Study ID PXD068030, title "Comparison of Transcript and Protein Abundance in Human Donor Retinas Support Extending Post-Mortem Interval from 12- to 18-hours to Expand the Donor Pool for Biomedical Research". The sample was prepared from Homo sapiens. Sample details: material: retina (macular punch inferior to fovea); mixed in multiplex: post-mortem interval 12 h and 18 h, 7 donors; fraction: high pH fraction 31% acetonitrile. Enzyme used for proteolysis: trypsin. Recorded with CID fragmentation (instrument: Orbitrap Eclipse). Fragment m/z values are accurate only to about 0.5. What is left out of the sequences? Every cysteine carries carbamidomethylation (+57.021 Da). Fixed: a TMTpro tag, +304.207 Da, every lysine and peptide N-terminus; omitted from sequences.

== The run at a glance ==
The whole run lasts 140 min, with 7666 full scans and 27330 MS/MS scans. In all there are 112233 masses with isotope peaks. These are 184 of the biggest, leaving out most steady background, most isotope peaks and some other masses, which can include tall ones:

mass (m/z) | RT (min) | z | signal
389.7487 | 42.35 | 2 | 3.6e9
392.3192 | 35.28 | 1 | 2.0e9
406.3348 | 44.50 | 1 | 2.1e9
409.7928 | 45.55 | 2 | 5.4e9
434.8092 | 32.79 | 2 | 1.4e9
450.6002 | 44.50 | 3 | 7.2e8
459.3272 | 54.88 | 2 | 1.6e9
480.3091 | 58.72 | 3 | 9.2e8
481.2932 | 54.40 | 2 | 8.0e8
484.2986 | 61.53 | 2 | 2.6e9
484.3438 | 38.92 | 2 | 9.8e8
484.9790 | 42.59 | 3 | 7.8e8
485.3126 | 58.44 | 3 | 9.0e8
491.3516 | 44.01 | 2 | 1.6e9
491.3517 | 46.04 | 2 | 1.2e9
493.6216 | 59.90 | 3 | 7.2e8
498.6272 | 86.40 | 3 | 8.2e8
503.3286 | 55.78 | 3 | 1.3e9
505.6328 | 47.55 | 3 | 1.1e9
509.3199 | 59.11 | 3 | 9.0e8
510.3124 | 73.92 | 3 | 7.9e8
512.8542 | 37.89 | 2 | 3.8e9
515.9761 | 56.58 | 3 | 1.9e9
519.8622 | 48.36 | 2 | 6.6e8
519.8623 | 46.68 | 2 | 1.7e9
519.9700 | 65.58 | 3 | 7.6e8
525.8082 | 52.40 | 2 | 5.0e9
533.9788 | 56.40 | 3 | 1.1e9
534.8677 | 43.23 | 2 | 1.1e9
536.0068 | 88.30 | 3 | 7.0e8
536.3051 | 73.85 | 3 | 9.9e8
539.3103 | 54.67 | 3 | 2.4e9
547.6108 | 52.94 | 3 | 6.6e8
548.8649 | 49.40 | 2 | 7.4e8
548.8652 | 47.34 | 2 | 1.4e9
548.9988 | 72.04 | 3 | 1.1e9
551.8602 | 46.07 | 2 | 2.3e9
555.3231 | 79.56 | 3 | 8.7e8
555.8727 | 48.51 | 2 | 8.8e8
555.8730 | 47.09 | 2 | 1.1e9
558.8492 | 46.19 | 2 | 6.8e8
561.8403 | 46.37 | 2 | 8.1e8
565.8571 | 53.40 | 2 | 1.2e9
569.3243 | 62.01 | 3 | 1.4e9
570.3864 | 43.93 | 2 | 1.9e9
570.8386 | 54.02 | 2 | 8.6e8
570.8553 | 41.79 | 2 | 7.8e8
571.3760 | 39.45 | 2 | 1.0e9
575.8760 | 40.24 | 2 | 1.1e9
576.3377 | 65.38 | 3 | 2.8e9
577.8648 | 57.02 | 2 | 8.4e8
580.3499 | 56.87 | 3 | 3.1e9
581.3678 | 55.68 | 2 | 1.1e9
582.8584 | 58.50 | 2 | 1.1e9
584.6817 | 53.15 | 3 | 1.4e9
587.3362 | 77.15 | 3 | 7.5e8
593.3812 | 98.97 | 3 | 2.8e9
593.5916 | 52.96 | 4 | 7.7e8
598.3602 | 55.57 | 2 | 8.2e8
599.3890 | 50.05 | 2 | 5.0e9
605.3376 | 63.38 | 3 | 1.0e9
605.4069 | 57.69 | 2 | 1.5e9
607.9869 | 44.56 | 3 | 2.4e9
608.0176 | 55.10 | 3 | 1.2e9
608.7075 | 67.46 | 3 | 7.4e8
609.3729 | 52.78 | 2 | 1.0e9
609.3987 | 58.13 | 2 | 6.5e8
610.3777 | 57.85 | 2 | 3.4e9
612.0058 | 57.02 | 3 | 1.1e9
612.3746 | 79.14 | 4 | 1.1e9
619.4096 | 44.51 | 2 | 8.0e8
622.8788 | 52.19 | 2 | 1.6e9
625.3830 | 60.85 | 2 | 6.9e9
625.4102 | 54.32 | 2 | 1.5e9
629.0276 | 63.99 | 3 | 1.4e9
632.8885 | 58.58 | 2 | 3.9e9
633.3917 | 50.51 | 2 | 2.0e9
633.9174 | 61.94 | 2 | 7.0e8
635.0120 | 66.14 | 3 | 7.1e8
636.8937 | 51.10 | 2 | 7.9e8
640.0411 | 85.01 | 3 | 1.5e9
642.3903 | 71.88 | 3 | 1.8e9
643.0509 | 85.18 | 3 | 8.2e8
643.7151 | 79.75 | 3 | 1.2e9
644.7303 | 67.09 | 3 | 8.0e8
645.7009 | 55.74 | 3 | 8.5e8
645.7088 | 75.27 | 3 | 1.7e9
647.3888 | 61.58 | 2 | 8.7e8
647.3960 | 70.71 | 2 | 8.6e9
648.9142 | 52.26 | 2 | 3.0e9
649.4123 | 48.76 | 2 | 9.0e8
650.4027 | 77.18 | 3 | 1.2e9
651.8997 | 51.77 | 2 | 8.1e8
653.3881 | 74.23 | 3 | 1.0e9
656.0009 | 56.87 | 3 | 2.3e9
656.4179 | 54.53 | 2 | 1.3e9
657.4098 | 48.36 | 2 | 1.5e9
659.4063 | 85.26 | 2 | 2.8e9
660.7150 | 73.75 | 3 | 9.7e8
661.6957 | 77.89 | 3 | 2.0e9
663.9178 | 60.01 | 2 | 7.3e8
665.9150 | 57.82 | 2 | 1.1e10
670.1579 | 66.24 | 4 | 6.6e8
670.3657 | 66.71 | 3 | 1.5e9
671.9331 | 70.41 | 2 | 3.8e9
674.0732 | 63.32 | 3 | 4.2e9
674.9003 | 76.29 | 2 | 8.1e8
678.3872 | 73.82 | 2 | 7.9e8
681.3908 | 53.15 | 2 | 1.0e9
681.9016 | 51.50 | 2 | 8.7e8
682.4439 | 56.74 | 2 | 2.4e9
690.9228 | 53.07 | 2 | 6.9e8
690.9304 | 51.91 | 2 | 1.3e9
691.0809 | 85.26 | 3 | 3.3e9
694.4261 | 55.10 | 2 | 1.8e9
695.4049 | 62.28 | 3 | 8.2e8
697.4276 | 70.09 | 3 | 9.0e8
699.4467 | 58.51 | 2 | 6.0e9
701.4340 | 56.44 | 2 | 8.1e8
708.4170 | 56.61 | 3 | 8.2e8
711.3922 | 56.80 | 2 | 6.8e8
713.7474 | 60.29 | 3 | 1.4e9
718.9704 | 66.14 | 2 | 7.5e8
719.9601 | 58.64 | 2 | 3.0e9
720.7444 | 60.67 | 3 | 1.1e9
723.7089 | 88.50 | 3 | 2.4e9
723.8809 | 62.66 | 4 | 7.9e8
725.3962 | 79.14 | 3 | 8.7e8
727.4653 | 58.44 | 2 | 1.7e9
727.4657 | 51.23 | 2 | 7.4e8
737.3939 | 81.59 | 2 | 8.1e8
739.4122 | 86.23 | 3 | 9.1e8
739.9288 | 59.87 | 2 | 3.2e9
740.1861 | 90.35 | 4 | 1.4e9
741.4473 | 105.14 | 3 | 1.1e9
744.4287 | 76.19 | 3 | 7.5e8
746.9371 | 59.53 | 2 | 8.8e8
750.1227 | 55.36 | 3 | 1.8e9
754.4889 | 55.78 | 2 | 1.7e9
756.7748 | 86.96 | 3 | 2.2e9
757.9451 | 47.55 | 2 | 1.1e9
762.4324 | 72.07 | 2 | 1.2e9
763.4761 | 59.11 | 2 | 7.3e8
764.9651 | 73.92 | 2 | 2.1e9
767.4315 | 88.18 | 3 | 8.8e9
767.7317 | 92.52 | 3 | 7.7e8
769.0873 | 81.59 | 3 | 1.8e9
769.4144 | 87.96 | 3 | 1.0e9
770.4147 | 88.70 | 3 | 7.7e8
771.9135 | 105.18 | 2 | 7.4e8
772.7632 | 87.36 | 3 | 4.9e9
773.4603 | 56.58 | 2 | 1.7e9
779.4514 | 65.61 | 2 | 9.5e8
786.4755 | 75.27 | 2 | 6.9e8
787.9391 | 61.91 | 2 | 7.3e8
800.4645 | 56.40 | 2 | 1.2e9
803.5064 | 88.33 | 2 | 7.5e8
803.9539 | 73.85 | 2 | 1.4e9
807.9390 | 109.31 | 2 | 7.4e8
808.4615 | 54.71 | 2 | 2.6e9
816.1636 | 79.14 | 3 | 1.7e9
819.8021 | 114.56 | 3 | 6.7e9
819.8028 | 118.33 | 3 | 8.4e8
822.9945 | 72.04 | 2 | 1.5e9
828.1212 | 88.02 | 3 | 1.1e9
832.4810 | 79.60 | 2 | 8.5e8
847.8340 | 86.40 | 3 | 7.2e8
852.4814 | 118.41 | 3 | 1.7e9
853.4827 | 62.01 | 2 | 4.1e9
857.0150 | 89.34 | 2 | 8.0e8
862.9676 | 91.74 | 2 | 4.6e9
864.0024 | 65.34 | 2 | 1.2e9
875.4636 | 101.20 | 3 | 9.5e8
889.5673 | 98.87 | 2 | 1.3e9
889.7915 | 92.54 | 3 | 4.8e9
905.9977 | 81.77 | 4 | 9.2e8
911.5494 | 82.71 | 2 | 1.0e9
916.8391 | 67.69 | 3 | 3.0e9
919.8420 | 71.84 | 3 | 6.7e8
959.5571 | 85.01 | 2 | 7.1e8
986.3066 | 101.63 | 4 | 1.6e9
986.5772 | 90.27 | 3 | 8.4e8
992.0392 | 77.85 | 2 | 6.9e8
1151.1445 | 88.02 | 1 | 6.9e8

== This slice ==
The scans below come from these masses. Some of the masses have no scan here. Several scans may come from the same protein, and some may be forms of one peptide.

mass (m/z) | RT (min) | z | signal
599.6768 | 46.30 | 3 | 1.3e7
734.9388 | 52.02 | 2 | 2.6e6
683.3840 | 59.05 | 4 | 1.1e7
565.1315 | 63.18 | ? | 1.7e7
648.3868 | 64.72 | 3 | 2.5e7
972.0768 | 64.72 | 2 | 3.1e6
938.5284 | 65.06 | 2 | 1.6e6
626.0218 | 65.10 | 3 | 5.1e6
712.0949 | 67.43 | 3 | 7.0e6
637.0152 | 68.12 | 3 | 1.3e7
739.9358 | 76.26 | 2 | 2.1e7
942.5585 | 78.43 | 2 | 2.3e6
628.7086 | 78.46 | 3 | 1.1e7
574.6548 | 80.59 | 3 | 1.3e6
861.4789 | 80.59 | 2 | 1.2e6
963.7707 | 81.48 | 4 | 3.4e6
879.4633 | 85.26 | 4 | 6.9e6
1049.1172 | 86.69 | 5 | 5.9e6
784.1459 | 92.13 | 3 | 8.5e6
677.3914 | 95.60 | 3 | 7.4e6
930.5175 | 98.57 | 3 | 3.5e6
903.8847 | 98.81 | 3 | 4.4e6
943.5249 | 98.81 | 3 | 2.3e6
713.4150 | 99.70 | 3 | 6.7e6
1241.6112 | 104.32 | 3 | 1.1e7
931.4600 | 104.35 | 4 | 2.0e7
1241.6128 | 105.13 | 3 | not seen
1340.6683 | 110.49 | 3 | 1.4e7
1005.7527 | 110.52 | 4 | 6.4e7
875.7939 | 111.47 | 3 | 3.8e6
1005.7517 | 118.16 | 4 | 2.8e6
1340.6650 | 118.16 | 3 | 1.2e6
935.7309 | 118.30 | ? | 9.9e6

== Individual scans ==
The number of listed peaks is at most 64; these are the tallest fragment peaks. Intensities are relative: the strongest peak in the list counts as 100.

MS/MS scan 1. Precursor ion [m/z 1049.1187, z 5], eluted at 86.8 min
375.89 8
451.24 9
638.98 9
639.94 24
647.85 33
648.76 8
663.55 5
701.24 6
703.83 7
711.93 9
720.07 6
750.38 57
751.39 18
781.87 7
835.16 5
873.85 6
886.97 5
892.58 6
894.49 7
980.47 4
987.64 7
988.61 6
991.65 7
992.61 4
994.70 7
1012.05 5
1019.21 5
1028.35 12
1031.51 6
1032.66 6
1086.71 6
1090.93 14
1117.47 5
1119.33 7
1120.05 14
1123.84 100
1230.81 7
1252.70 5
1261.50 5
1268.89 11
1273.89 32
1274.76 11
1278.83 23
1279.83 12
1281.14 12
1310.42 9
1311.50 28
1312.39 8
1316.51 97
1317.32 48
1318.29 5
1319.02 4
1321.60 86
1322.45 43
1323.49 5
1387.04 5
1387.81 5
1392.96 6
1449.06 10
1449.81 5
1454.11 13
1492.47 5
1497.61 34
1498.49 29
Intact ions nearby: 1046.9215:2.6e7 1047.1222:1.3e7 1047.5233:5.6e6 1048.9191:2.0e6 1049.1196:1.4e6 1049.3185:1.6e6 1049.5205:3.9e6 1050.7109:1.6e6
Proposed sequence: none found

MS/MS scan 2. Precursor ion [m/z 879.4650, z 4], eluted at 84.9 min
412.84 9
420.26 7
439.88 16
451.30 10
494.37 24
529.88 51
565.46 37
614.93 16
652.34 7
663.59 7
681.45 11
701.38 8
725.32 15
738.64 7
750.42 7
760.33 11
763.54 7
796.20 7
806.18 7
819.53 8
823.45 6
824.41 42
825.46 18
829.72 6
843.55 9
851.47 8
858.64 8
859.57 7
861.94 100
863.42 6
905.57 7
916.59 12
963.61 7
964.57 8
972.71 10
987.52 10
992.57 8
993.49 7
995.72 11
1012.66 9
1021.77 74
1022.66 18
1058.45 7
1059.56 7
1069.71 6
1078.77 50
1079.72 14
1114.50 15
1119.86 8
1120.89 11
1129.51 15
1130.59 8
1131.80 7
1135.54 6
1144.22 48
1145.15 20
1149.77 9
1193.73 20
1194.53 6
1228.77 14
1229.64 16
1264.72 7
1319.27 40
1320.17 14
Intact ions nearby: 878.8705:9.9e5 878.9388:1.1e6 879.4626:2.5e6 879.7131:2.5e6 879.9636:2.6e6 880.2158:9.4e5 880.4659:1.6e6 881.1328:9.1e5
Proposed sequence: AYGEVYAAVMNPINEYKDPENILHR [secure, 99%]
From: Conserved oligomeric Golgi complex subunit 6 (COG6, Q9Y2V7)
Peak identities: 652.34: y5, 439.88: y7²⁺, 916.59: y12²⁺, 1021.77: y14²⁺, 681.45: y14³⁺, 1078.77: y15²⁺, 1144.22: y16²⁺, 1193.73: y17²⁺, 1229.64: y18²⁺, 1264.72: y19²⁺, 843.55: y19³⁺, 725.32: b4, 824.41: b5, 412.84: b5²⁺, 987.52: b6, 494.37: b6²⁺, 1058.45: b7, 529.88: b7²⁺, 1129.51: b8, 565.46: b8²⁺, 614.93: b9²⁺, 1319.27: b18²⁺, 1114.50: b24³⁺, 1012.66: y14-H2O²⁺, 825.46: b5 13C, 1130.59: b8 13C

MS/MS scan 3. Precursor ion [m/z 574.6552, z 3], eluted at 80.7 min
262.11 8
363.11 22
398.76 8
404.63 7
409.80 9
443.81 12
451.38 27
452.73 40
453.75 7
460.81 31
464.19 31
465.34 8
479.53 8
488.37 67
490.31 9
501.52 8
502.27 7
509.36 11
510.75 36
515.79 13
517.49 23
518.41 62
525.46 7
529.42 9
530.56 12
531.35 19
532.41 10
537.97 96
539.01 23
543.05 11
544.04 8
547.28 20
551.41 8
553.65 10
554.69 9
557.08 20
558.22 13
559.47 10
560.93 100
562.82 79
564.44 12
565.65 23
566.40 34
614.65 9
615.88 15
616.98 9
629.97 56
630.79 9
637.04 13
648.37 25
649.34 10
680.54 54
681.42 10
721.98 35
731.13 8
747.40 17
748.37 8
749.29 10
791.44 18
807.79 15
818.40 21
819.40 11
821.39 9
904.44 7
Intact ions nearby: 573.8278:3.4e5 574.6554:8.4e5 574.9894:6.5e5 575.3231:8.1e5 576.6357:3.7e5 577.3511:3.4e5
Proposed sequence: AWDNIAVALTTSR [secure, 99%]
From: Alsin (ALS2, Q96Q42)
Peak identities: 262.11: y2, 363.11: y3, 464.19: y4, 648.37: y6, 747.40: y7, 818.40: y8, 409.80: y8²⁺, 791.44: b4, 904.44: b5, 488.37: b6²⁺, 537.97: b7²⁺, 629.97: b9²⁺, 680.54: b10²⁺, 731.13: b11²⁺, 564.44: b8-H2O²⁺, 721.98: b11-H2O²⁺, 465.34: y4 13C, 748.37: y7 13C, 819.40: y8 13C

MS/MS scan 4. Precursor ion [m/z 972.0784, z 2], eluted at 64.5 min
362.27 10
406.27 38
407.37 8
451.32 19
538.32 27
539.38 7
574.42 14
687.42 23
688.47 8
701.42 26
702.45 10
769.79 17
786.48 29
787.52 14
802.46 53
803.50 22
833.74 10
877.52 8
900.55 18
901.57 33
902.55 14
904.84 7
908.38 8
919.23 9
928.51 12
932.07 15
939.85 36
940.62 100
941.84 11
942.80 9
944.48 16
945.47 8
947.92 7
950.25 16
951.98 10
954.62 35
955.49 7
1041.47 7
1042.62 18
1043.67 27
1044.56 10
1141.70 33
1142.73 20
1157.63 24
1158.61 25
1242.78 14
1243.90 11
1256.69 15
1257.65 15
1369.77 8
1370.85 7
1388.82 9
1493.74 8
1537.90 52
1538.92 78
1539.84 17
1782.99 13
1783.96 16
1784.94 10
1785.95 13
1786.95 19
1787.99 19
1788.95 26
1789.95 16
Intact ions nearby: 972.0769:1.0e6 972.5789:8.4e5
Proposed sequence: TPALVNAAVTYSK [secure, 99%]
From: ATP synthase F(0) complex subunit g, mitochondrial (ATP5MG, O75964)
Peak identities: 451.32: y1, 538.32: y2, 701.42: y3, 802.46: y4, 901.57: y5, 1043.67: y7, 1157.63: y8, 1256.69: y9, 1369.77: y10, 1537.90: y12, 406.27: b1, 574.42: b3, 687.42: b4, 786.48: b5, 900.55: b6, 1042.62: b8, 1141.70: b9, 1242.78: b10, 1388.82: b11-NH3, 954.62: b7-NH3 or y6-H2O, 407.37: b1 13C, 539.38: y2 13C, 688.47: b4 13C, 702.45: y3 13C, 787.52: b5 13C, 803.50: y4 13C, 902.55: y5 13C, 1044.56: y7 13C, 1142.73: b9 13C, 1243.90: b10 13C, 1257.65: y9 13C, 1370.85: y10 13C

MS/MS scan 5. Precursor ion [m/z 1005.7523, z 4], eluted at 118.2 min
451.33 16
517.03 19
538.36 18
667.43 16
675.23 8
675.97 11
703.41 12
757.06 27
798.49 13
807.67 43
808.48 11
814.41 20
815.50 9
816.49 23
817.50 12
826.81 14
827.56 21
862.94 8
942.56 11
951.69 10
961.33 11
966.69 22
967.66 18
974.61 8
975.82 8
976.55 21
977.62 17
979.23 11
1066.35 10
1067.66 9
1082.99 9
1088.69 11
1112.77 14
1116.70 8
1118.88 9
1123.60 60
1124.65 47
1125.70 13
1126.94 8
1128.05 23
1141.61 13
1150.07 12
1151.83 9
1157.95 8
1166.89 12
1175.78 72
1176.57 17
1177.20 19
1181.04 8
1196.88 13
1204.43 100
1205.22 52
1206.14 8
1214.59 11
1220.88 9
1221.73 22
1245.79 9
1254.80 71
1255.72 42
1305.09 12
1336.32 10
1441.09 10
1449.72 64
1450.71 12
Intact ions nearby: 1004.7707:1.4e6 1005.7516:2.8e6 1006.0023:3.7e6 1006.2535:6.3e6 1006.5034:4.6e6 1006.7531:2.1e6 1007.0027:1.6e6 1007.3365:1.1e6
Proposed sequence: SPLTICFPEYTGPNTYEDAAAYIQAQFESK [secure, 99%]
From: Guanine nucleotide-binding protein G(o) subunit alpha (GNAO1, P09471)
Peak identities: 451.33: y1, 538.36: y2, 667.43: y3, 814.41: y4, 942.56: y5, 1141.61: y7, 1175.78: y18²⁺, 1204.43: y19²⁺, 1336.32: y21²⁺, 703.41: b4, 816.49: b5, 976.55: b6, 1123.60: b7, 807.67: b11²⁺, 1245.79: y20-H2O²⁺, 798.49: b5-H2O, 1254.80: y8 or y20²⁺, 815.50: y4 13C, 817.50: b5 13C, 977.62: b6 13C, 1124.65: b7 13C

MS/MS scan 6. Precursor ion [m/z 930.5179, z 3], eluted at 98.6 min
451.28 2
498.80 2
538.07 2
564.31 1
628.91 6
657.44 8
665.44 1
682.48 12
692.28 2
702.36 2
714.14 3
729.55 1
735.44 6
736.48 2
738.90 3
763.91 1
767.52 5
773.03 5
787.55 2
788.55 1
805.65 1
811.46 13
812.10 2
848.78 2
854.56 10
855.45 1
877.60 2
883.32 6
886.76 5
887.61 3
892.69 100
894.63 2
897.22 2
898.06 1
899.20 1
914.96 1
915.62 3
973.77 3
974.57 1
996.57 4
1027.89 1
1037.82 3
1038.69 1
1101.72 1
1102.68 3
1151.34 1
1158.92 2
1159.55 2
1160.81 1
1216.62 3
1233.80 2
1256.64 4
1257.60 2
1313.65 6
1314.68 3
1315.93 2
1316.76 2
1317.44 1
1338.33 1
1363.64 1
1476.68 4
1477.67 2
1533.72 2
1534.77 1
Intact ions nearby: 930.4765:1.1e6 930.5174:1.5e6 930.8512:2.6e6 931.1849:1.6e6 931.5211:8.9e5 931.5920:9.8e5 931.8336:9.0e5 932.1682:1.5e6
Proposed sequence: ANLQELDQFLGPYPYATLK [secure, 99%]
From: Protein AAR2 homolog (AAR2, Q9Y312)
Peak identities: 451.28: y1, 996.57: y6, 1256.64: y8, 628.91: y8²⁺, 1313.65: y9, 657.44: y9²⁺, 714.14: y10²⁺, 787.55: y11²⁺, 1216.62: b8, 1363.64: b9, 682.48: b9²⁺, 1476.68: b10, 738.90: b10²⁺, 1533.72: b11, 767.52: b11²⁺, 1257.60: y8 13C, 1314.68: y9 13C, 1477.67: b10 13C, 1534.77: b11 13C

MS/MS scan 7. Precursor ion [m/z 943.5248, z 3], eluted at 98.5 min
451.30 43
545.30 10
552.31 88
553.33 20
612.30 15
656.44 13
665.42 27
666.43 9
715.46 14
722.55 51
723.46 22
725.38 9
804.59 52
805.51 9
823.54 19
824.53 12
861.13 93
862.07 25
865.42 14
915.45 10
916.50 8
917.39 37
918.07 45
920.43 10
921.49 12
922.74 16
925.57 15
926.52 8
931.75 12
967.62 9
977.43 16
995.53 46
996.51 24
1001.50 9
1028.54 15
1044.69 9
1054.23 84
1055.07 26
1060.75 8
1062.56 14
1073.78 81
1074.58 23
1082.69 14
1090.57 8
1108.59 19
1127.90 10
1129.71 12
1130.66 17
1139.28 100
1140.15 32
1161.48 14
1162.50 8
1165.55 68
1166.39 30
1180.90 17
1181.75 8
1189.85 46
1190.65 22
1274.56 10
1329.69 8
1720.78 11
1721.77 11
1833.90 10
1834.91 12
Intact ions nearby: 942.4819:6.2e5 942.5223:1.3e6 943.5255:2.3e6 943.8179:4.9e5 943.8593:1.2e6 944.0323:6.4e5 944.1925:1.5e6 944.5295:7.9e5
Proposed sequence: IQVGYYTSLDYIIGDTGITK [secure, 99%]
From: E3 ubiquitin-protein ligase TRIM36 (TRIM36, Q9NQ86)
Peak identities: 451.30: y1, 552.31: y2, 665.42: y3, 722.55: y4, 823.54: y5, 995.53: y7, 1108.59: y8, 865.42: b5, 1028.54: b6, 1129.71: b7, 1329.69: b9, 804.59: b11²⁺, 1720.78: b12, 861.13: b12²⁺, 1833.90: b13, 917.39: b13²⁺, 1054.23: b16²⁺, 1082.69: b17²⁺, 1139.28: b18²⁺, 1189.85: b19²⁺, 920.43: y6-H2O, 921.49: y6-NH3, 1090.57: y8-H2O, 1073.78: b17-H2O²⁺, 553.33: y2 13C, 666.43: y3 13C, 723.46: y4 13C, 824.53: y5 13C, 996.51: y7 13C, 1721.77: b12 13C, 1834.91: b13 13C

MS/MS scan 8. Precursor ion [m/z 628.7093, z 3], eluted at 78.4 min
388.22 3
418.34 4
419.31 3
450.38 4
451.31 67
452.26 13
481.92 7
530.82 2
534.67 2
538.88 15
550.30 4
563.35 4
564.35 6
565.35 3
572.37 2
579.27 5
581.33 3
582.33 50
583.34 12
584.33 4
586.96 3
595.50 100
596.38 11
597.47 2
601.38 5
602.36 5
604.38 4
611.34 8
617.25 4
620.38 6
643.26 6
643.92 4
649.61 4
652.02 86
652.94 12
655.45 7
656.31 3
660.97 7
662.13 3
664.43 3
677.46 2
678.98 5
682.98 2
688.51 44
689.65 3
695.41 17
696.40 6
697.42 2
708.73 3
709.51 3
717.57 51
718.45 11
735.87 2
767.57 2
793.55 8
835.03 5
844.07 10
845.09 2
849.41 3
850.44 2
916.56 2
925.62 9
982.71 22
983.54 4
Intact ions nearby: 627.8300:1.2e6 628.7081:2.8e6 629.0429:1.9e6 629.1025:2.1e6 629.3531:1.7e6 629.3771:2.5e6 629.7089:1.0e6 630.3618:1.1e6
Proposed sequence: SQISELNLLMK [secure, 99%]
From: E3 ubiquitin-protein ligase TRIM36 (TRIM36, Q9NQ86)
Peak identities: 451.31: y1, 582.33: y2, 695.41: y3, 849.41: b5, 538.88: b7²⁺, 595.50: b8²⁺, 652.02: b9²⁺, 717.57: b10²⁺, 452.26: y1 13C, 583.34: y2 13C, 696.40: y3 13C

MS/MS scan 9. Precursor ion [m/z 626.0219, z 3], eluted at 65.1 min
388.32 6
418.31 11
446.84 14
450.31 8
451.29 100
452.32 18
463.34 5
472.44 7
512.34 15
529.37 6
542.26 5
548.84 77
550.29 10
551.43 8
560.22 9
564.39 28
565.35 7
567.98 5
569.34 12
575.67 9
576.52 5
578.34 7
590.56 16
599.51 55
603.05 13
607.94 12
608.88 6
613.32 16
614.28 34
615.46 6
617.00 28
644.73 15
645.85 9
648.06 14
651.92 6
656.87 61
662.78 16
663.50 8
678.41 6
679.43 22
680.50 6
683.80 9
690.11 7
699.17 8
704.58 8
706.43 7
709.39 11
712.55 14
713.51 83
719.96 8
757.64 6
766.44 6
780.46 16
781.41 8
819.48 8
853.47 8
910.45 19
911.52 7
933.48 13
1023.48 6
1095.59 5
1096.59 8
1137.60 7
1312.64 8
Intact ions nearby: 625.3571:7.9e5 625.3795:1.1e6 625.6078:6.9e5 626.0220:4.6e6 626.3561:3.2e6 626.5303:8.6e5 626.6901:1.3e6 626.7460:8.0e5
Proposed sequence: LCQLNYTDIK [secure, 99%]
From: NAD-capped RNA hydrolase NUDT12 (NUDT12, Q9BQG2)
Peak identities: 451.29: y1, 564.39: y2, 679.43: y3, 780.46: y4, 472.44: y5²⁺, 529.37: y6²⁺, 418.31: b1, 578.34: b2, 706.43: b3, 819.48: b4, 933.48: b5, 1096.59: b6, 548.84: b6²⁺, 599.51: b7²⁺, 1312.64: b8, 656.87: b8²⁺, 713.51: b9²⁺, 463.34: y5-H2O²⁺, 560.22: b2-H2O, 590.56: b7-H2O²⁺, 648.06: b8-H2O²⁺, 704.58: b9-H2O²⁺, 550.29: a2, 678.41: a3, 452.32: y1 13C, 565.35: y2 13C, 680.50: y3 13C, 781.41: y4 13C

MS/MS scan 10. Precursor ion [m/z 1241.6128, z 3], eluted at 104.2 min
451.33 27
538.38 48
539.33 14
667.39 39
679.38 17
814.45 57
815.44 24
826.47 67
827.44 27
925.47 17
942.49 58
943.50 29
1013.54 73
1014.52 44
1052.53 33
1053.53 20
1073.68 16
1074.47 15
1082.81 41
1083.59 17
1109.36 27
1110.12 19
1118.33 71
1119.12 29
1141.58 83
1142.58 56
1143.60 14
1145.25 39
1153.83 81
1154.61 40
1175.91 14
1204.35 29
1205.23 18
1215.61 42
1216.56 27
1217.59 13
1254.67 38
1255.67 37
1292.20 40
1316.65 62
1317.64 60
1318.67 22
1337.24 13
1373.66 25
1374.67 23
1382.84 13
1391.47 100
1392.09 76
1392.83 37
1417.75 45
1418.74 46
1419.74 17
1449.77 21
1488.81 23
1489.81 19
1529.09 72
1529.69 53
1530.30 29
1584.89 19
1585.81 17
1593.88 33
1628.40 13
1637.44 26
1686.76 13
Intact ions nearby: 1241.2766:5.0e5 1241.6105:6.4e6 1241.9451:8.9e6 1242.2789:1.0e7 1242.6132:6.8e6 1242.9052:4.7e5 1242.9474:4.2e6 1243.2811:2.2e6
Compared with scan 5, this peptide measures about 297.16 Da lighter. The peaks in common include scan 5's y1, y2, y3, y4, y5, y7, y18²⁺ and y19²⁺. Shifted by that mass: that scan's b6 to 679.38 (b3 here), b7 to 826.47 (b4 here).
Proposed sequence: TICFPEYTGPNTYEDAAAYIQAQFESK [secure, 99%]
From: Guanine nucleotide-binding protein G(o) subunit alpha (GNAO1, P09471)
Peak identities: 451.33: y1, 538.38: y2, 667.39: y3, 814.45: y4, 942.49: y5, 1013.54: y6, 1141.58: y7, 1254.67: y8, 1417.75: y9, 1488.81: y10, 1175.91: y18²⁺, 1204.35: y19²⁺, 679.38: b3, 826.47: b4, 1052.53: b6, 1215.61: b7, 1316.65: b8, 1373.66: b9, 1082.81: b16²⁺, 1118.33: b17²⁺, 1153.83: b18²⁺, 1391.47: b22²⁺, 1529.09: b24²⁺, 1073.68: b16-H2O²⁺, 539.33: y2 13C, 815.44: y4 13C, 827.44: b4 13C, 943.50: y5 13C, 1014.52: y6 13C, 1053.53: b6 13C, 1142.58: y7 13C, 1216.56: b7 13C, 1255.67: y8 13C, 1317.64: b8 13C, 1374.67: b9 13C, 1418.74: y9 13C, 1489.81: y10 13C

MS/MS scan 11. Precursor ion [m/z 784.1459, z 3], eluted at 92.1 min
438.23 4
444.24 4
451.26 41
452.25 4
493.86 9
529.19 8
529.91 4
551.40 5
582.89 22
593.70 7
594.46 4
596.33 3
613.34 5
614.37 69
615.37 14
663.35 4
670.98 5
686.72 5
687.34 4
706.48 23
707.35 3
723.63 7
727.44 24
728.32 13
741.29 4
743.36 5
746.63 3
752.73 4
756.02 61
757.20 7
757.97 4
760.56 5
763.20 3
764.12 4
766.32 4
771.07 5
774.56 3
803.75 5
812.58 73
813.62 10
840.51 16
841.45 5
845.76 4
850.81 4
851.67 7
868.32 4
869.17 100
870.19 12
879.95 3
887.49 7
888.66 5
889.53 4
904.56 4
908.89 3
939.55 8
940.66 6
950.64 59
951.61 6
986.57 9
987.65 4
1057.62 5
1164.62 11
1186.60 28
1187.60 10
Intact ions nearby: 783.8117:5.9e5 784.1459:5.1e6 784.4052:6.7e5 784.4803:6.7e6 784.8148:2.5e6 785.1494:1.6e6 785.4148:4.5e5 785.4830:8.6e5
Proposed sequence: IEQVIVAEPGAVLLYK [secure, 99%]
From: Conserved oligomeric Golgi complex subunit 6 (COG6, Q9Y2V7)
Peak identities: 451.26: y1, 614.37: y2, 727.44: y3, 840.51: y4, 939.55: y5, 1164.62: y8, 582.89: y8²⁺, 774.56: b4, 887.49: b5, 986.57: b6, 493.86: b6²⁺, 1057.62: b7, 1186.60: b8, 670.98: b10²⁺, 706.48: b11²⁺, 756.02: b12²⁺, 812.58: b13²⁺, 869.17: b14²⁺, 950.64: b15²⁺, 596.33: y2-H2O, 529.19: b2-H2O or b7²⁺, 452.25: y1 13C, 615.37: y2 13C, 728.32: y3 13C, 841.45: y4 13C, 940.66: y5 13C, 987.65: b6 13C, 1187.60: b8 13C

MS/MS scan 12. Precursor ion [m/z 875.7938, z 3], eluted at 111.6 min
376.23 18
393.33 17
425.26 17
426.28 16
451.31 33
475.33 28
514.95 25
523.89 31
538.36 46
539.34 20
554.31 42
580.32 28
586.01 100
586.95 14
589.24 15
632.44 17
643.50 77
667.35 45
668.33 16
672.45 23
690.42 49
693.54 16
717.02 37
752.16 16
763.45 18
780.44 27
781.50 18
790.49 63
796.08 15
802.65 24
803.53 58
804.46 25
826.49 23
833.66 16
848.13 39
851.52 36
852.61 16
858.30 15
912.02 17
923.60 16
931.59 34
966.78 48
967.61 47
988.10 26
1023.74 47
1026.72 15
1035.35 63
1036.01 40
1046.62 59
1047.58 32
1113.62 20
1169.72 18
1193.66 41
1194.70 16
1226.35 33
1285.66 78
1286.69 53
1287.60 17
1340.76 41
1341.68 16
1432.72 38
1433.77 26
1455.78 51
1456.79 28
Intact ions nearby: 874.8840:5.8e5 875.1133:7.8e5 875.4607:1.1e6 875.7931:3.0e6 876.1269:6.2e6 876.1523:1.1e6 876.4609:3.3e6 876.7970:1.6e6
Proposed sequence: AVGGTLQDFFN(deam)GFDALLEHIR [probable, 95%]
From: Guanylate cyclase soluble subunit alpha-2 (GUCY1A2, P33402)
Peak identities: 425.26: y3, 554.31: y4, 667.35: y5, 780.44: y6, 851.52: y7, 1113.62: y9, 586.01: y10²⁺, 1285.66: y11, 643.50: y11²⁺, 1432.72: y12, 717.02: y12²⁺, 790.49: y13²⁺, 848.13: y14²⁺, 912.02: y15²⁺, 376.23: b1, 475.33: b2, 589.24: b4, 690.42: b5, 803.53: b6, 931.59: b7, 1046.62: b8, 1193.66: b9, 1340.76: b10, 1455.78: b11, 923.60: b15²⁺, 1169.72: b19²⁺, 1226.35: b20²⁺, 763.45: y6-NH3, 672.45: b5-H2O, 668.33: y5 13C, 781.50: y6 13C, 804.46: b6 13C, 852.61: y7 13C, 1194.70: b9 13C, 1286.69: y11 13C, 1341.68: b10 13C, 1433.77: y12 13C, 1456.79: b11 13C

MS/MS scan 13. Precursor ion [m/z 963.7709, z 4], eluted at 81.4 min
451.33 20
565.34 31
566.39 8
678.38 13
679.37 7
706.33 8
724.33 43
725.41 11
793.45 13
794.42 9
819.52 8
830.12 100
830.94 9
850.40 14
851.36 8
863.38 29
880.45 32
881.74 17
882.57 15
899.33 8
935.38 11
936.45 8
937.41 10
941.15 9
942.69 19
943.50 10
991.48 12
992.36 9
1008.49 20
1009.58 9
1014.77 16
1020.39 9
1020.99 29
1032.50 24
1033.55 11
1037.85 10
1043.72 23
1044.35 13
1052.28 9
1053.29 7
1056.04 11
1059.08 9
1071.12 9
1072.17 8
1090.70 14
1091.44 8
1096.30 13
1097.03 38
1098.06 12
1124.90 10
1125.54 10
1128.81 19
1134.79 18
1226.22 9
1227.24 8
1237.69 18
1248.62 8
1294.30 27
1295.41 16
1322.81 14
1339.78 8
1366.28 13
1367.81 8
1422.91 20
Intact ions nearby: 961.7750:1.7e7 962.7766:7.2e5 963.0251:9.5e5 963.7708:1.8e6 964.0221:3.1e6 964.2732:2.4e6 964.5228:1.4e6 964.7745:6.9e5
Proposed sequence: TGSSSPPGGPPKPGSQLDSMLGSLQSDLNK [secure, 99%]
From: Paxillin (PXN, P49023)
Peak identities: 451.33: y1, 565.34: y2, 678.38: y3, 793.45: y4, 880.45: y5, 1008.49: y6, 1020.99: y16²⁺, 724.33: b5, 1032.50: b9, 830.12: b12²⁺, 1014.77: b16²⁺, 1071.12: b17²⁺, 1128.81: b18²⁺, 1237.69: b20²⁺, 1294.30: b21²⁺, 1322.81: b22²⁺, 1366.28: b23²⁺, 1422.91: b24²⁺, 991.48: y6-NH3, 1248.62: y9-NH3, 706.33: b5-H2O, 566.39: y2 13C, 679.37: y3 13C, 725.41: b5 13C, 794.42: y4 13C, 992.36: y6-NH3 13C, 1009.58: y6 13C, 1033.55: b9 13C

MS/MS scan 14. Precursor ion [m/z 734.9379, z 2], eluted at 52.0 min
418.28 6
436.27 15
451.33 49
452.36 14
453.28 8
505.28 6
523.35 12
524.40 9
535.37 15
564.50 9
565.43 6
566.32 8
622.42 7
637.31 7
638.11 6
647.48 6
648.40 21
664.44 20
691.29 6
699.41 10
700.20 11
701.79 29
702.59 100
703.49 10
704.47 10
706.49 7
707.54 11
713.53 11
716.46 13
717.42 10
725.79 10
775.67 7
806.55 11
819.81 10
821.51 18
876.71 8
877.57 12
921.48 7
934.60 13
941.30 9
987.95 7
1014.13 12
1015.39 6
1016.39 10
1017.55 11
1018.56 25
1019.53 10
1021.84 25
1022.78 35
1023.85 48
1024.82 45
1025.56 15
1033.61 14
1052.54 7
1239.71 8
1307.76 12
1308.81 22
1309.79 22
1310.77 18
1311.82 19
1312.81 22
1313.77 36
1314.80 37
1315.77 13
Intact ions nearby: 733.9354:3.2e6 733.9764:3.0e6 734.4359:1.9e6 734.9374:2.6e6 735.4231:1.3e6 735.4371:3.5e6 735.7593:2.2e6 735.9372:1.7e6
Proposed sequence: MVLSPADK [secure, 99%]
From: Hemoglobin subunit alpha (HBA1, P69905) (or a close relative)
Peak identities: 451.33: y1, 566.32: y2, 637.31: y3, 821.51: y5, 934.60: y6, 1033.61: y7, 436.27: b1, 535.37: b2, 648.40: b3, 1018.56: b7, 716.46: y4-H2O, 452.36: y1 13C, 1019.53: b7 13C

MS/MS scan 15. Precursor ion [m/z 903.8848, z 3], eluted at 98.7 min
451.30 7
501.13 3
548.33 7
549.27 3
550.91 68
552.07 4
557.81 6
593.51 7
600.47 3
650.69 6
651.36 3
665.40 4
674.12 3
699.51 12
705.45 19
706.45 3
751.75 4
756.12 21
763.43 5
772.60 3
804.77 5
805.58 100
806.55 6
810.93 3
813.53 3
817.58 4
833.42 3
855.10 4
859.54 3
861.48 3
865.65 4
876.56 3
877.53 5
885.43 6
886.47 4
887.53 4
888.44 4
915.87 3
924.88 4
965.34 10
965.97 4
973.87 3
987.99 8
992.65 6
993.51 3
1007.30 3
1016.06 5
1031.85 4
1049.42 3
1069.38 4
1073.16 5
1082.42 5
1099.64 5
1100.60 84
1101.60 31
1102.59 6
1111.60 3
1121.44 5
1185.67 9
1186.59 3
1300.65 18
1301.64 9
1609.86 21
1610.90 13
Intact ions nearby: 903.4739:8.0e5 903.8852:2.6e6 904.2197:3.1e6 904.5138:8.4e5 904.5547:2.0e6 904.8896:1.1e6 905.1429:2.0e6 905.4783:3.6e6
Proposed sequence: LVN(deam)QQLLADPLVPPQLTIK [uncertain, 55%]; else LVNQ(deam)QLLADPLVPPQLTIK [outside chance, 15%]; else LVNQQ(deam)LLADPLVPPQLTIK [outside chance, 15%]
Localization is not certain.
From: NADH-ubiquinone oxidoreductase 75 kDa subunit, mitochondrial (NDUFS1, P28331)
Peak identities for the leading candidate: 451.30: y1, 665.40: y3, 1100.60: y7, 550.91: y7²⁺, 705.45: y10²⁺, 855.10: y13²⁺, 1185.67: b8, 1300.65: b9, 699.51: b10²⁺, 756.12: b11²⁺, 1609.86: b12, 805.58: b12²⁺, 1101.60: y7 13C, 1186.59: b8 13C, 1301.64: b9 13C, 1610.90: b12 13C

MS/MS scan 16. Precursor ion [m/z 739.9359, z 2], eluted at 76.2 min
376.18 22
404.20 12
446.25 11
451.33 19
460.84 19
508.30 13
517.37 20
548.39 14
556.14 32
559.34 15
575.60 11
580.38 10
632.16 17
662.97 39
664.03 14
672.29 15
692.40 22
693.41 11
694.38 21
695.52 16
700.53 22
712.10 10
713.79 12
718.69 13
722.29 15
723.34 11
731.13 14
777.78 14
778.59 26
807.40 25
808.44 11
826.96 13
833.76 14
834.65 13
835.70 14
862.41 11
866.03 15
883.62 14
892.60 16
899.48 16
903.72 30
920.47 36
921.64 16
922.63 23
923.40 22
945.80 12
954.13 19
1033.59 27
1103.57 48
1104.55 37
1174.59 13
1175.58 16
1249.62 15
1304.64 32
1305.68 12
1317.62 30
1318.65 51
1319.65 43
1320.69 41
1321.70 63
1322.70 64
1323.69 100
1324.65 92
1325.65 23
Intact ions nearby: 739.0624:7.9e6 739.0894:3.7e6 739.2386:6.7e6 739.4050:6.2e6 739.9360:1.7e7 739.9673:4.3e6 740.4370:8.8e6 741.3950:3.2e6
Proposed sequence: AGFNLLLAAER [secure, 99%]
From: E3 ubiquitin-protein ligase TRIM36 (TRIM36, Q9NQ86)
Peak identities: 446.25: y4, 559.34: y5, 672.29: y6, 899.48: y8, 1103.57: y10, 376.18: b1, 580.38: b3, 694.38: b4, 807.40: b5, 920.47: b6, 1033.59: b7, 1175.58: b9, 1304.64: b10, 731.13: precursor-H2O²⁺, 808.44: b5 13C, 921.64: b6 13C, 1305.68: b10 13C

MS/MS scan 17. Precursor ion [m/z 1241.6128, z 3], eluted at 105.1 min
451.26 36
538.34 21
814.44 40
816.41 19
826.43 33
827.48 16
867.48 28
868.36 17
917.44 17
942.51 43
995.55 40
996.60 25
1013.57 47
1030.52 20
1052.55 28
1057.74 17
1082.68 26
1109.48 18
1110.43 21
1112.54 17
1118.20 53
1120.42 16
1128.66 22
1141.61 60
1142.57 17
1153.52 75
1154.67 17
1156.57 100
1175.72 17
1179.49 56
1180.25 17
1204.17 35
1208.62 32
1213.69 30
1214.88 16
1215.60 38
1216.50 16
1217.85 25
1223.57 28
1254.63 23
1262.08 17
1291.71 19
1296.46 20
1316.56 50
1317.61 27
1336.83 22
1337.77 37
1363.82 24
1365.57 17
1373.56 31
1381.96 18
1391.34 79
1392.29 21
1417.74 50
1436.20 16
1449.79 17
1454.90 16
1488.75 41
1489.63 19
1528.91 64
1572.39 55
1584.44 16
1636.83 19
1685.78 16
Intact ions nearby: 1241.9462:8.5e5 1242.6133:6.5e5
The same precursor as scan 10. Recurring here: scan 10's y4, y5, y6, y7, y9, y10, y18²⁺ and y19²⁺.
Proposed sequence: TICFPEYTGPNTYEDAAAYIQAQFESK [secure, 99%]
From: Guanine nucleotide-binding protein G(o) subunit alpha (GNAO1, P09471)
Peak identities: 451.26: y1, 538.34: y2, 814.44: y4, 942.51: y5, 1013.57: y6, 1141.61: y7, 1417.74: y9, 1488.75: y10, 1175.72: y18²⁺, 1204.17: y19²⁺, 826.43: b4, 1052.55: b6, 1215.60: b7, 1316.56: b8, 1373.56: b9, 1685.78: b12, 1082.68: b16²⁺, 1118.20: b17²⁺, 1153.52: b18²⁺, 1291.71: b20²⁺, 1391.34: b22²⁺, 1528.91: b24²⁺, 1636.83: b26²⁺, 995.55: y6-H2O, 1584.44: b25-H2O²⁺, 1254.63: y8 or y20²⁺, 827.48: b4 13C, 996.60: y6-H2O 13C, 1142.57: y7 13C, 1216.50: b7 13C, 1317.61: b8 13C, 1489.63: y10 13C

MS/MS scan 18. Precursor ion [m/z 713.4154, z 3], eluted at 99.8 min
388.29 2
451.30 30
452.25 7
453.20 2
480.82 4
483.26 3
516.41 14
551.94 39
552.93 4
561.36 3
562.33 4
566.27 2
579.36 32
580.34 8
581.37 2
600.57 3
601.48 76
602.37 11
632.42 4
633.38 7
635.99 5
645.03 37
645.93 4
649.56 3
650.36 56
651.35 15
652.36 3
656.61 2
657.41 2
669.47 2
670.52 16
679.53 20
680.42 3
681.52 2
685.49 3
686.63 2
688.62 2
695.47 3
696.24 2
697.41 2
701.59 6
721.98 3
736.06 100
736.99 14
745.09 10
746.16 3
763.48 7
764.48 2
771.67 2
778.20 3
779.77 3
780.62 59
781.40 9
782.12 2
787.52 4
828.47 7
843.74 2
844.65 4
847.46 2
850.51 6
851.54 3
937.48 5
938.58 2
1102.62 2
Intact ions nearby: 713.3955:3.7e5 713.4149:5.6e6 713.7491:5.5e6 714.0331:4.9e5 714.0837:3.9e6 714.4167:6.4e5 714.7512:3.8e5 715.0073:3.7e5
Proposed sequence: N(deam)DGAAILAAVSSIAQK [probable, 90%]
From: NADH-ubiquinone oxidoreductase 75 kDa subunit, mitochondrial (NDUFS1, P28331)
Peak identities: 451.30: y1, 579.36: y2, 650.36: y3, 763.48: y4, 850.51: y5, 937.48: y6, 847.46: b6, 516.41: b8²⁺, 1102.62: b9, 551.94: b9²⁺, 601.48: b10²⁺, 645.03: b11²⁺, 745.09: b13²⁺, 780.62: b14²⁺, 561.36: y2-H2O, 562.33: y2-NH3, 632.42: y3-H2O, 633.38: y3-NH3, 679.53: b12-H2O²⁺, 736.06: b13-H2O²⁺, 452.25: y1 13C, 580.34: y2 13C, 651.35: y3 13C, 764.48: y4 13C, 851.54: y5 13C, 938.58: y6 13C

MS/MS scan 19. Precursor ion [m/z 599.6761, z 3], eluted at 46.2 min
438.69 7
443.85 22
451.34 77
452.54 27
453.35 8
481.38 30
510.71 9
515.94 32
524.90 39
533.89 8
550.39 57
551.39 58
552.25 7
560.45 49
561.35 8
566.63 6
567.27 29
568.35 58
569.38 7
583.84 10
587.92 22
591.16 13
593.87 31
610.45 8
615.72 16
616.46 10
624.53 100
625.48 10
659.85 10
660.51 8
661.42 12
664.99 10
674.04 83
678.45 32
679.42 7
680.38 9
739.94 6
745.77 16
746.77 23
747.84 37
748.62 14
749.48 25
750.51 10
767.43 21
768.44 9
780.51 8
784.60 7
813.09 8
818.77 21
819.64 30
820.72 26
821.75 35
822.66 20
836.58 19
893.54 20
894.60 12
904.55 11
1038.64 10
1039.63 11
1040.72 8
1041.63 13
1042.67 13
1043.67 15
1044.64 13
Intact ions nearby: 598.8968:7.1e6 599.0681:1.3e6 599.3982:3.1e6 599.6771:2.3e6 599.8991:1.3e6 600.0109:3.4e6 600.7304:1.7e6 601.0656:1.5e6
Proposed sequence: FDLSHGSAQVK [secure, 99%]
From: Hemoglobin subunit alpha (HBA1, P69905) (or a close relative)
Peak identities: 451.34: y1, 550.39: y2, 678.45: y3, 749.48: y4, 836.58: y5, 893.54: y6, 515.94: y7²⁺, 567.27: b2, 680.38: b3, 767.43: b4, 904.55: b5, 481.38: b6²⁺, 524.90: b7²⁺, 560.45: b8²⁺, 624.53: b9²⁺, 674.04: b10²⁺, 661.42: y3-NH3, 551.39: b8-H2O²⁺, 593.87: precursor-H2O³⁺, 679.42: y3 13C, 750.51: y4 13C, 768.44: b4 13C, 894.60: y6 13C

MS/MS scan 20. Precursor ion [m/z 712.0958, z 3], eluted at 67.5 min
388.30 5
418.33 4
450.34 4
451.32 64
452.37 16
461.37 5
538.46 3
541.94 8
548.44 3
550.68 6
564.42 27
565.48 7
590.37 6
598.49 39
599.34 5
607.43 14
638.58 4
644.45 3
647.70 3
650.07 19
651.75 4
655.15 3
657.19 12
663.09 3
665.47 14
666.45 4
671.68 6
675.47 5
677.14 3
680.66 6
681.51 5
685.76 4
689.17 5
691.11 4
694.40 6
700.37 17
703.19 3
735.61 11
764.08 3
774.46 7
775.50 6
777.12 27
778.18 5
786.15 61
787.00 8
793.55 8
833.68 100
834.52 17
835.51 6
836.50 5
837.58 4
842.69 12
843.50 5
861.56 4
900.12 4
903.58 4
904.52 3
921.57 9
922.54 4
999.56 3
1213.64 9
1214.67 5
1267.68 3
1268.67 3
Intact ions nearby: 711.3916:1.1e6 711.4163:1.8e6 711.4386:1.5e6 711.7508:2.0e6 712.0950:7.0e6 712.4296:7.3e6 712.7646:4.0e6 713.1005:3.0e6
Proposed sequence: LTAPSPQTIQQTLK [secure, 99%]
From: Guanylate cyclase soluble subunit alpha-2 (GUCY1A2, P33402)
Peak identities: 451.32: y1, 564.42: y2, 665.47: y3, 793.55: y4, 921.57: y5, 418.33: b1, 590.37: b3, 774.46: b5, 999.56: b7, 1213.64: b9, 607.43: b9²⁺, 735.61: b11²⁺, 786.15: b12²⁺, 842.69: b13²⁺, 903.58: y5-H2O, 598.49: b9-H2O²⁺, 777.12: b12-H2O²⁺, 833.68: b13-H2O²⁺, 452.37: y1 13C, 565.48: y2 13C, 666.45: y3 13C, 922.54: y5 13C, 1214.67: b9 13C

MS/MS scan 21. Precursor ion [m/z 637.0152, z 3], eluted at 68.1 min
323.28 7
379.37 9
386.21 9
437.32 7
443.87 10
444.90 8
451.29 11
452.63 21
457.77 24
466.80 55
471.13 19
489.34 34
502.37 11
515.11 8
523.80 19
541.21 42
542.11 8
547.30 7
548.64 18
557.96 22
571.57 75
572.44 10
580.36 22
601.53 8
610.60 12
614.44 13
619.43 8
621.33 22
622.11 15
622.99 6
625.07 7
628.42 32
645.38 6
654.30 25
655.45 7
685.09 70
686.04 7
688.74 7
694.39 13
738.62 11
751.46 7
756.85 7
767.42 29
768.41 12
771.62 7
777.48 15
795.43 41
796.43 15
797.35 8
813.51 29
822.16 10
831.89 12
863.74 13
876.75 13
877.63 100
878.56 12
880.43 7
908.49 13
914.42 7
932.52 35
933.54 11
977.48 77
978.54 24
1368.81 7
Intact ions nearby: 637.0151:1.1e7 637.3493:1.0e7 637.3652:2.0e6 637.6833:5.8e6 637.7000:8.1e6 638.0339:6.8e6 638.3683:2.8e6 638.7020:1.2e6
Proposed sequence: ELFTHPLILPCQH [secure, 99%]
From: E3 ubiquitin-protein ligase TRIM36 (TRIM36, Q9NQ86)
Peak identities: 541.21: y4, 654.30: y5, 767.42: y6, 880.43: y7, 977.48: y8, 489.34: y8²⁺, 557.96: y9²⁺, 738.62: y12²⁺, 547.30: b2, 694.39: b3, 795.43: b4, 932.52: b5, 466.80: b5²⁺, 571.57: b7²⁺, 628.42: b8²⁺, 1368.81: b9, 685.09: b9²⁺, 813.51: b11²⁺, 877.63: b12²⁺, 777.48: b4-H2O, 914.42: b5-H2O, 619.43: b8-H2O²⁺, 542.11: y4 13C, 655.45: y5 13C, 768.41: y6 13C, 796.43: b4 13C, 933.54: b5 13C, 978.54: y8 13C

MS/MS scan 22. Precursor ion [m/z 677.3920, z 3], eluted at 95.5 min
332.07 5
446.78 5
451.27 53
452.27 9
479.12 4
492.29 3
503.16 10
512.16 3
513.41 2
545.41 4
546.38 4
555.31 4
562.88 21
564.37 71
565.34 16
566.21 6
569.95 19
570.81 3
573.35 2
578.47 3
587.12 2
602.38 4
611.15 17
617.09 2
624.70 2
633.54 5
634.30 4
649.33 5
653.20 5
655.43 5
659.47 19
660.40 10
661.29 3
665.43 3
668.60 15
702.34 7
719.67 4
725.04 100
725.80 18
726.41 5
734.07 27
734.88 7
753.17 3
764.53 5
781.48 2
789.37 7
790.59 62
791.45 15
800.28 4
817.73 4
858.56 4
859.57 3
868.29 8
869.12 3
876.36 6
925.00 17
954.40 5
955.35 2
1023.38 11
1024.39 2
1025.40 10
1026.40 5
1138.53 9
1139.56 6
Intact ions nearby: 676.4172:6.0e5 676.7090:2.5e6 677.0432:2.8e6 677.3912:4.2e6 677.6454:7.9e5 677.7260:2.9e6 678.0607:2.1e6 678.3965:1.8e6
Proposed sequence: unassigned

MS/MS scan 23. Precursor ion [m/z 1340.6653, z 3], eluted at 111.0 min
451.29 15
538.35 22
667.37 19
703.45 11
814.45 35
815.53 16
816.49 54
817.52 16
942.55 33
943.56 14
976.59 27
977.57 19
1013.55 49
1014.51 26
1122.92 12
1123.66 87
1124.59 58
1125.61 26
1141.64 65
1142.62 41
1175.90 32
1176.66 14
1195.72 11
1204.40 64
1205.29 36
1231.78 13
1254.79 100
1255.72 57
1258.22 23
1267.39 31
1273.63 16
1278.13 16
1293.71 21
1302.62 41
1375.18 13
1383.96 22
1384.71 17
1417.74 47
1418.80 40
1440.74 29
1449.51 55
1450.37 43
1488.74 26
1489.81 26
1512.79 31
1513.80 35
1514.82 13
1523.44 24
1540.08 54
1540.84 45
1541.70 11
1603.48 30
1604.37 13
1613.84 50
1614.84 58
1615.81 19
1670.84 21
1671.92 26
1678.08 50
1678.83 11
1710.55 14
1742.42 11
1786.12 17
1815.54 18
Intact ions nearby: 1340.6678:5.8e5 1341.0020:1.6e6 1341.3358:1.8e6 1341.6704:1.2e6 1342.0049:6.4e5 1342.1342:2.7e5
Same neutral mass as scan 5, at another charge, but 7 min earlier. The peaks in common include scan 5's y1, y2, y3, y4, y5, y7, y18²⁺ and y19²⁺.
Proposed sequence: SPLTICFPEYTGPNTYEDAAAYIQAQFESK [secure, 99%]
From: Guanine nucleotide-binding protein G(o) subunit alpha (GNAO1, P09471)
Peak identities: 451.29: y1, 538.35: y2, 667.37: y3, 814.45: y4, 942.55: y5, 1013.55: y6, 1141.64: y7, 1417.74: y9, 1488.74: y10, 1175.90: y18²⁺, 1204.40: y19²⁺, 1449.51: y23²⁺, 703.45: b4, 816.49: b5, 976.59: b6, 1123.66: b7, 1512.79: b10, 1613.84: b11, 1670.84: b12, 1195.72: b18²⁺, 1383.96: b22²⁺, 1540.08: b25²⁺, 1254.79: y8 or y20²⁺, 815.53: y4 13C, 817.52: b5 13C, 943.56: y5 13C, 977.57: b6 13C, 1014.51: y6 13C, 1124.59: b7 13C, 1142.62: y7 13C, 1418.80: y9 13C, 1489.81: y10 13C, 1614.84: b11 13C, 1671.92: b12 13C

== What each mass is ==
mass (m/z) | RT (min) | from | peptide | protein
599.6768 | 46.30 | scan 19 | FDLSHGSAQVK | HBA1 (or a close relative)
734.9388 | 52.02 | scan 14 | MVLSPADK | HBA1 (or a close relative)
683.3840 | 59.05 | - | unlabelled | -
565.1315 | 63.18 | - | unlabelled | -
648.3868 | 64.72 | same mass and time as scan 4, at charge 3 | TPALVNAAVTYSK | ATP5MG
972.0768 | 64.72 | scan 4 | TPALVNAAVTYSK | ATP5MG
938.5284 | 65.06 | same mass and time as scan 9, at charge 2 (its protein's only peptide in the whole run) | LCQLNYTDIK | NUDT12 (rests on one peptide)
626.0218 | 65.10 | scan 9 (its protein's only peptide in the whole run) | LCQLNYTDIK | NUDT12 (rests on one peptide)
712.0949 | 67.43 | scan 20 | LTAPSPQTIQQTLK | GUCY1A2
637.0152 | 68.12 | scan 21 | ELFTHPLILPCQH | TRIM36
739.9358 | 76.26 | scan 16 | AGFNLLLAAER | TRIM36
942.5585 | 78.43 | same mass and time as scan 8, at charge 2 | SQISELNLLMK | TRIM36
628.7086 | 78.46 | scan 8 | SQISELNLLMK | TRIM36
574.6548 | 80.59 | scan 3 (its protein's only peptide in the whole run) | AWDNIAVALTTSR | ALS2 (rests on one peptide)
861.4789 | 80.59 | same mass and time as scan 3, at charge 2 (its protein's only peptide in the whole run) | AWDNIAVALTTSR | ALS2 (rests on one peptide)
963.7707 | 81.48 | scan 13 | TGSSSPPGGPPKPGSQLDSMLGSLQSDLNK | PXN
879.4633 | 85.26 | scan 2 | AYGEVYAAVMNPINEYKDPENILHR | COG6
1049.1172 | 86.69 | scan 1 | unlabelled | -
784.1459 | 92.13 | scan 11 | IEQVIVAEPGAVLLYK | COG6
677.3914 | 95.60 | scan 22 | unlabelled | -
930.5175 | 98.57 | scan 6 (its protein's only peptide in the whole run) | ANLQELDQFLGPYPYATLK | AAR2 (rests on one peptide)
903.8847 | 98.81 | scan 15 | LVN(deam)QQLLADPLVPPQLTIK (site uncertain) | NDUFS1
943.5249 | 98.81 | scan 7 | IQVGYYTSLDYIIGDTGITK | TRIM36
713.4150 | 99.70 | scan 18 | N(deam)DGAAILAAVSSIAQK | NDUFS1
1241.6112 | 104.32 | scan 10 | TICFPEYTGPNTYEDAAAYIQAQFESK | GNAO1
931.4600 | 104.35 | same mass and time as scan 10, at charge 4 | TICFPEYTGPNTYEDAAAYIQAQFESK | GNAO1
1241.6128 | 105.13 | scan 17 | TICFPEYTGPNTYEDAAAYIQAQFESK | GNAO1
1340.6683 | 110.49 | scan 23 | SPLTICFPEYTGPNTYEDAAAYIQAQFESK | GNAO1
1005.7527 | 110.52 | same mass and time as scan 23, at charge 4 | SPLTICFPEYTGPNTYEDAAAYIQAQFESK | GNAO1
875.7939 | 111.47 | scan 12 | AVGGTLQDFFN(deam)GFDALLEHIR | GUCY1A2
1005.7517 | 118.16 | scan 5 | SPLTICFPEYTGPNTYEDAAAYIQAQFESK | GNAO1
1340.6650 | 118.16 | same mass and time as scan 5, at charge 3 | SPLTICFPEYTGPNTYEDAAAYIQAQFESK | GNAO1
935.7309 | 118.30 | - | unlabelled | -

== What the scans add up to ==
- Scans 2 and 11: 2 peptides of Conserved oligomeric Golgi complex subunit 6 (COG6, Q9Y2V7). These scans cover residues 361-376 and 623-647 of its 657 residues.
- Scans 5, 10, 17 and 23: 2 peptides of Guanine nucleotide-binding protein G(o) subunit alpha (GNAO1, P09471). These scans cover residues 282-311 of its 354 residues.
- Scans 7, 8, 16 and 21: 4 peptides of E3 ubiquitin-protein ligase TRIM36 (TRIM36, Q9NQ86). These scans cover residues 38-50, 276-286 and 541-571 of its 728 residues.
- Scans 12 and 20: 2 peptides of Guanylate cyclase soluble subunit alpha-2 (GUCY1A2, P33402). These scans cover residues 97-110 and 191-211 of its 732 residues.
- Scans 14 and 19: 2 peptides of Hemoglobin subunit alpha (HBA1, P69905). These scans cover residues 1-8 and 47-57 of its 142 residues.
- Scans 15 and 18: 2 peptides of NADH-ubiquinone oxidoreductase 75 kDa subunit, mitochondrial (NDUFS1, P28331). These scans cover residues 484-499 and 674-692 of its 727 residues.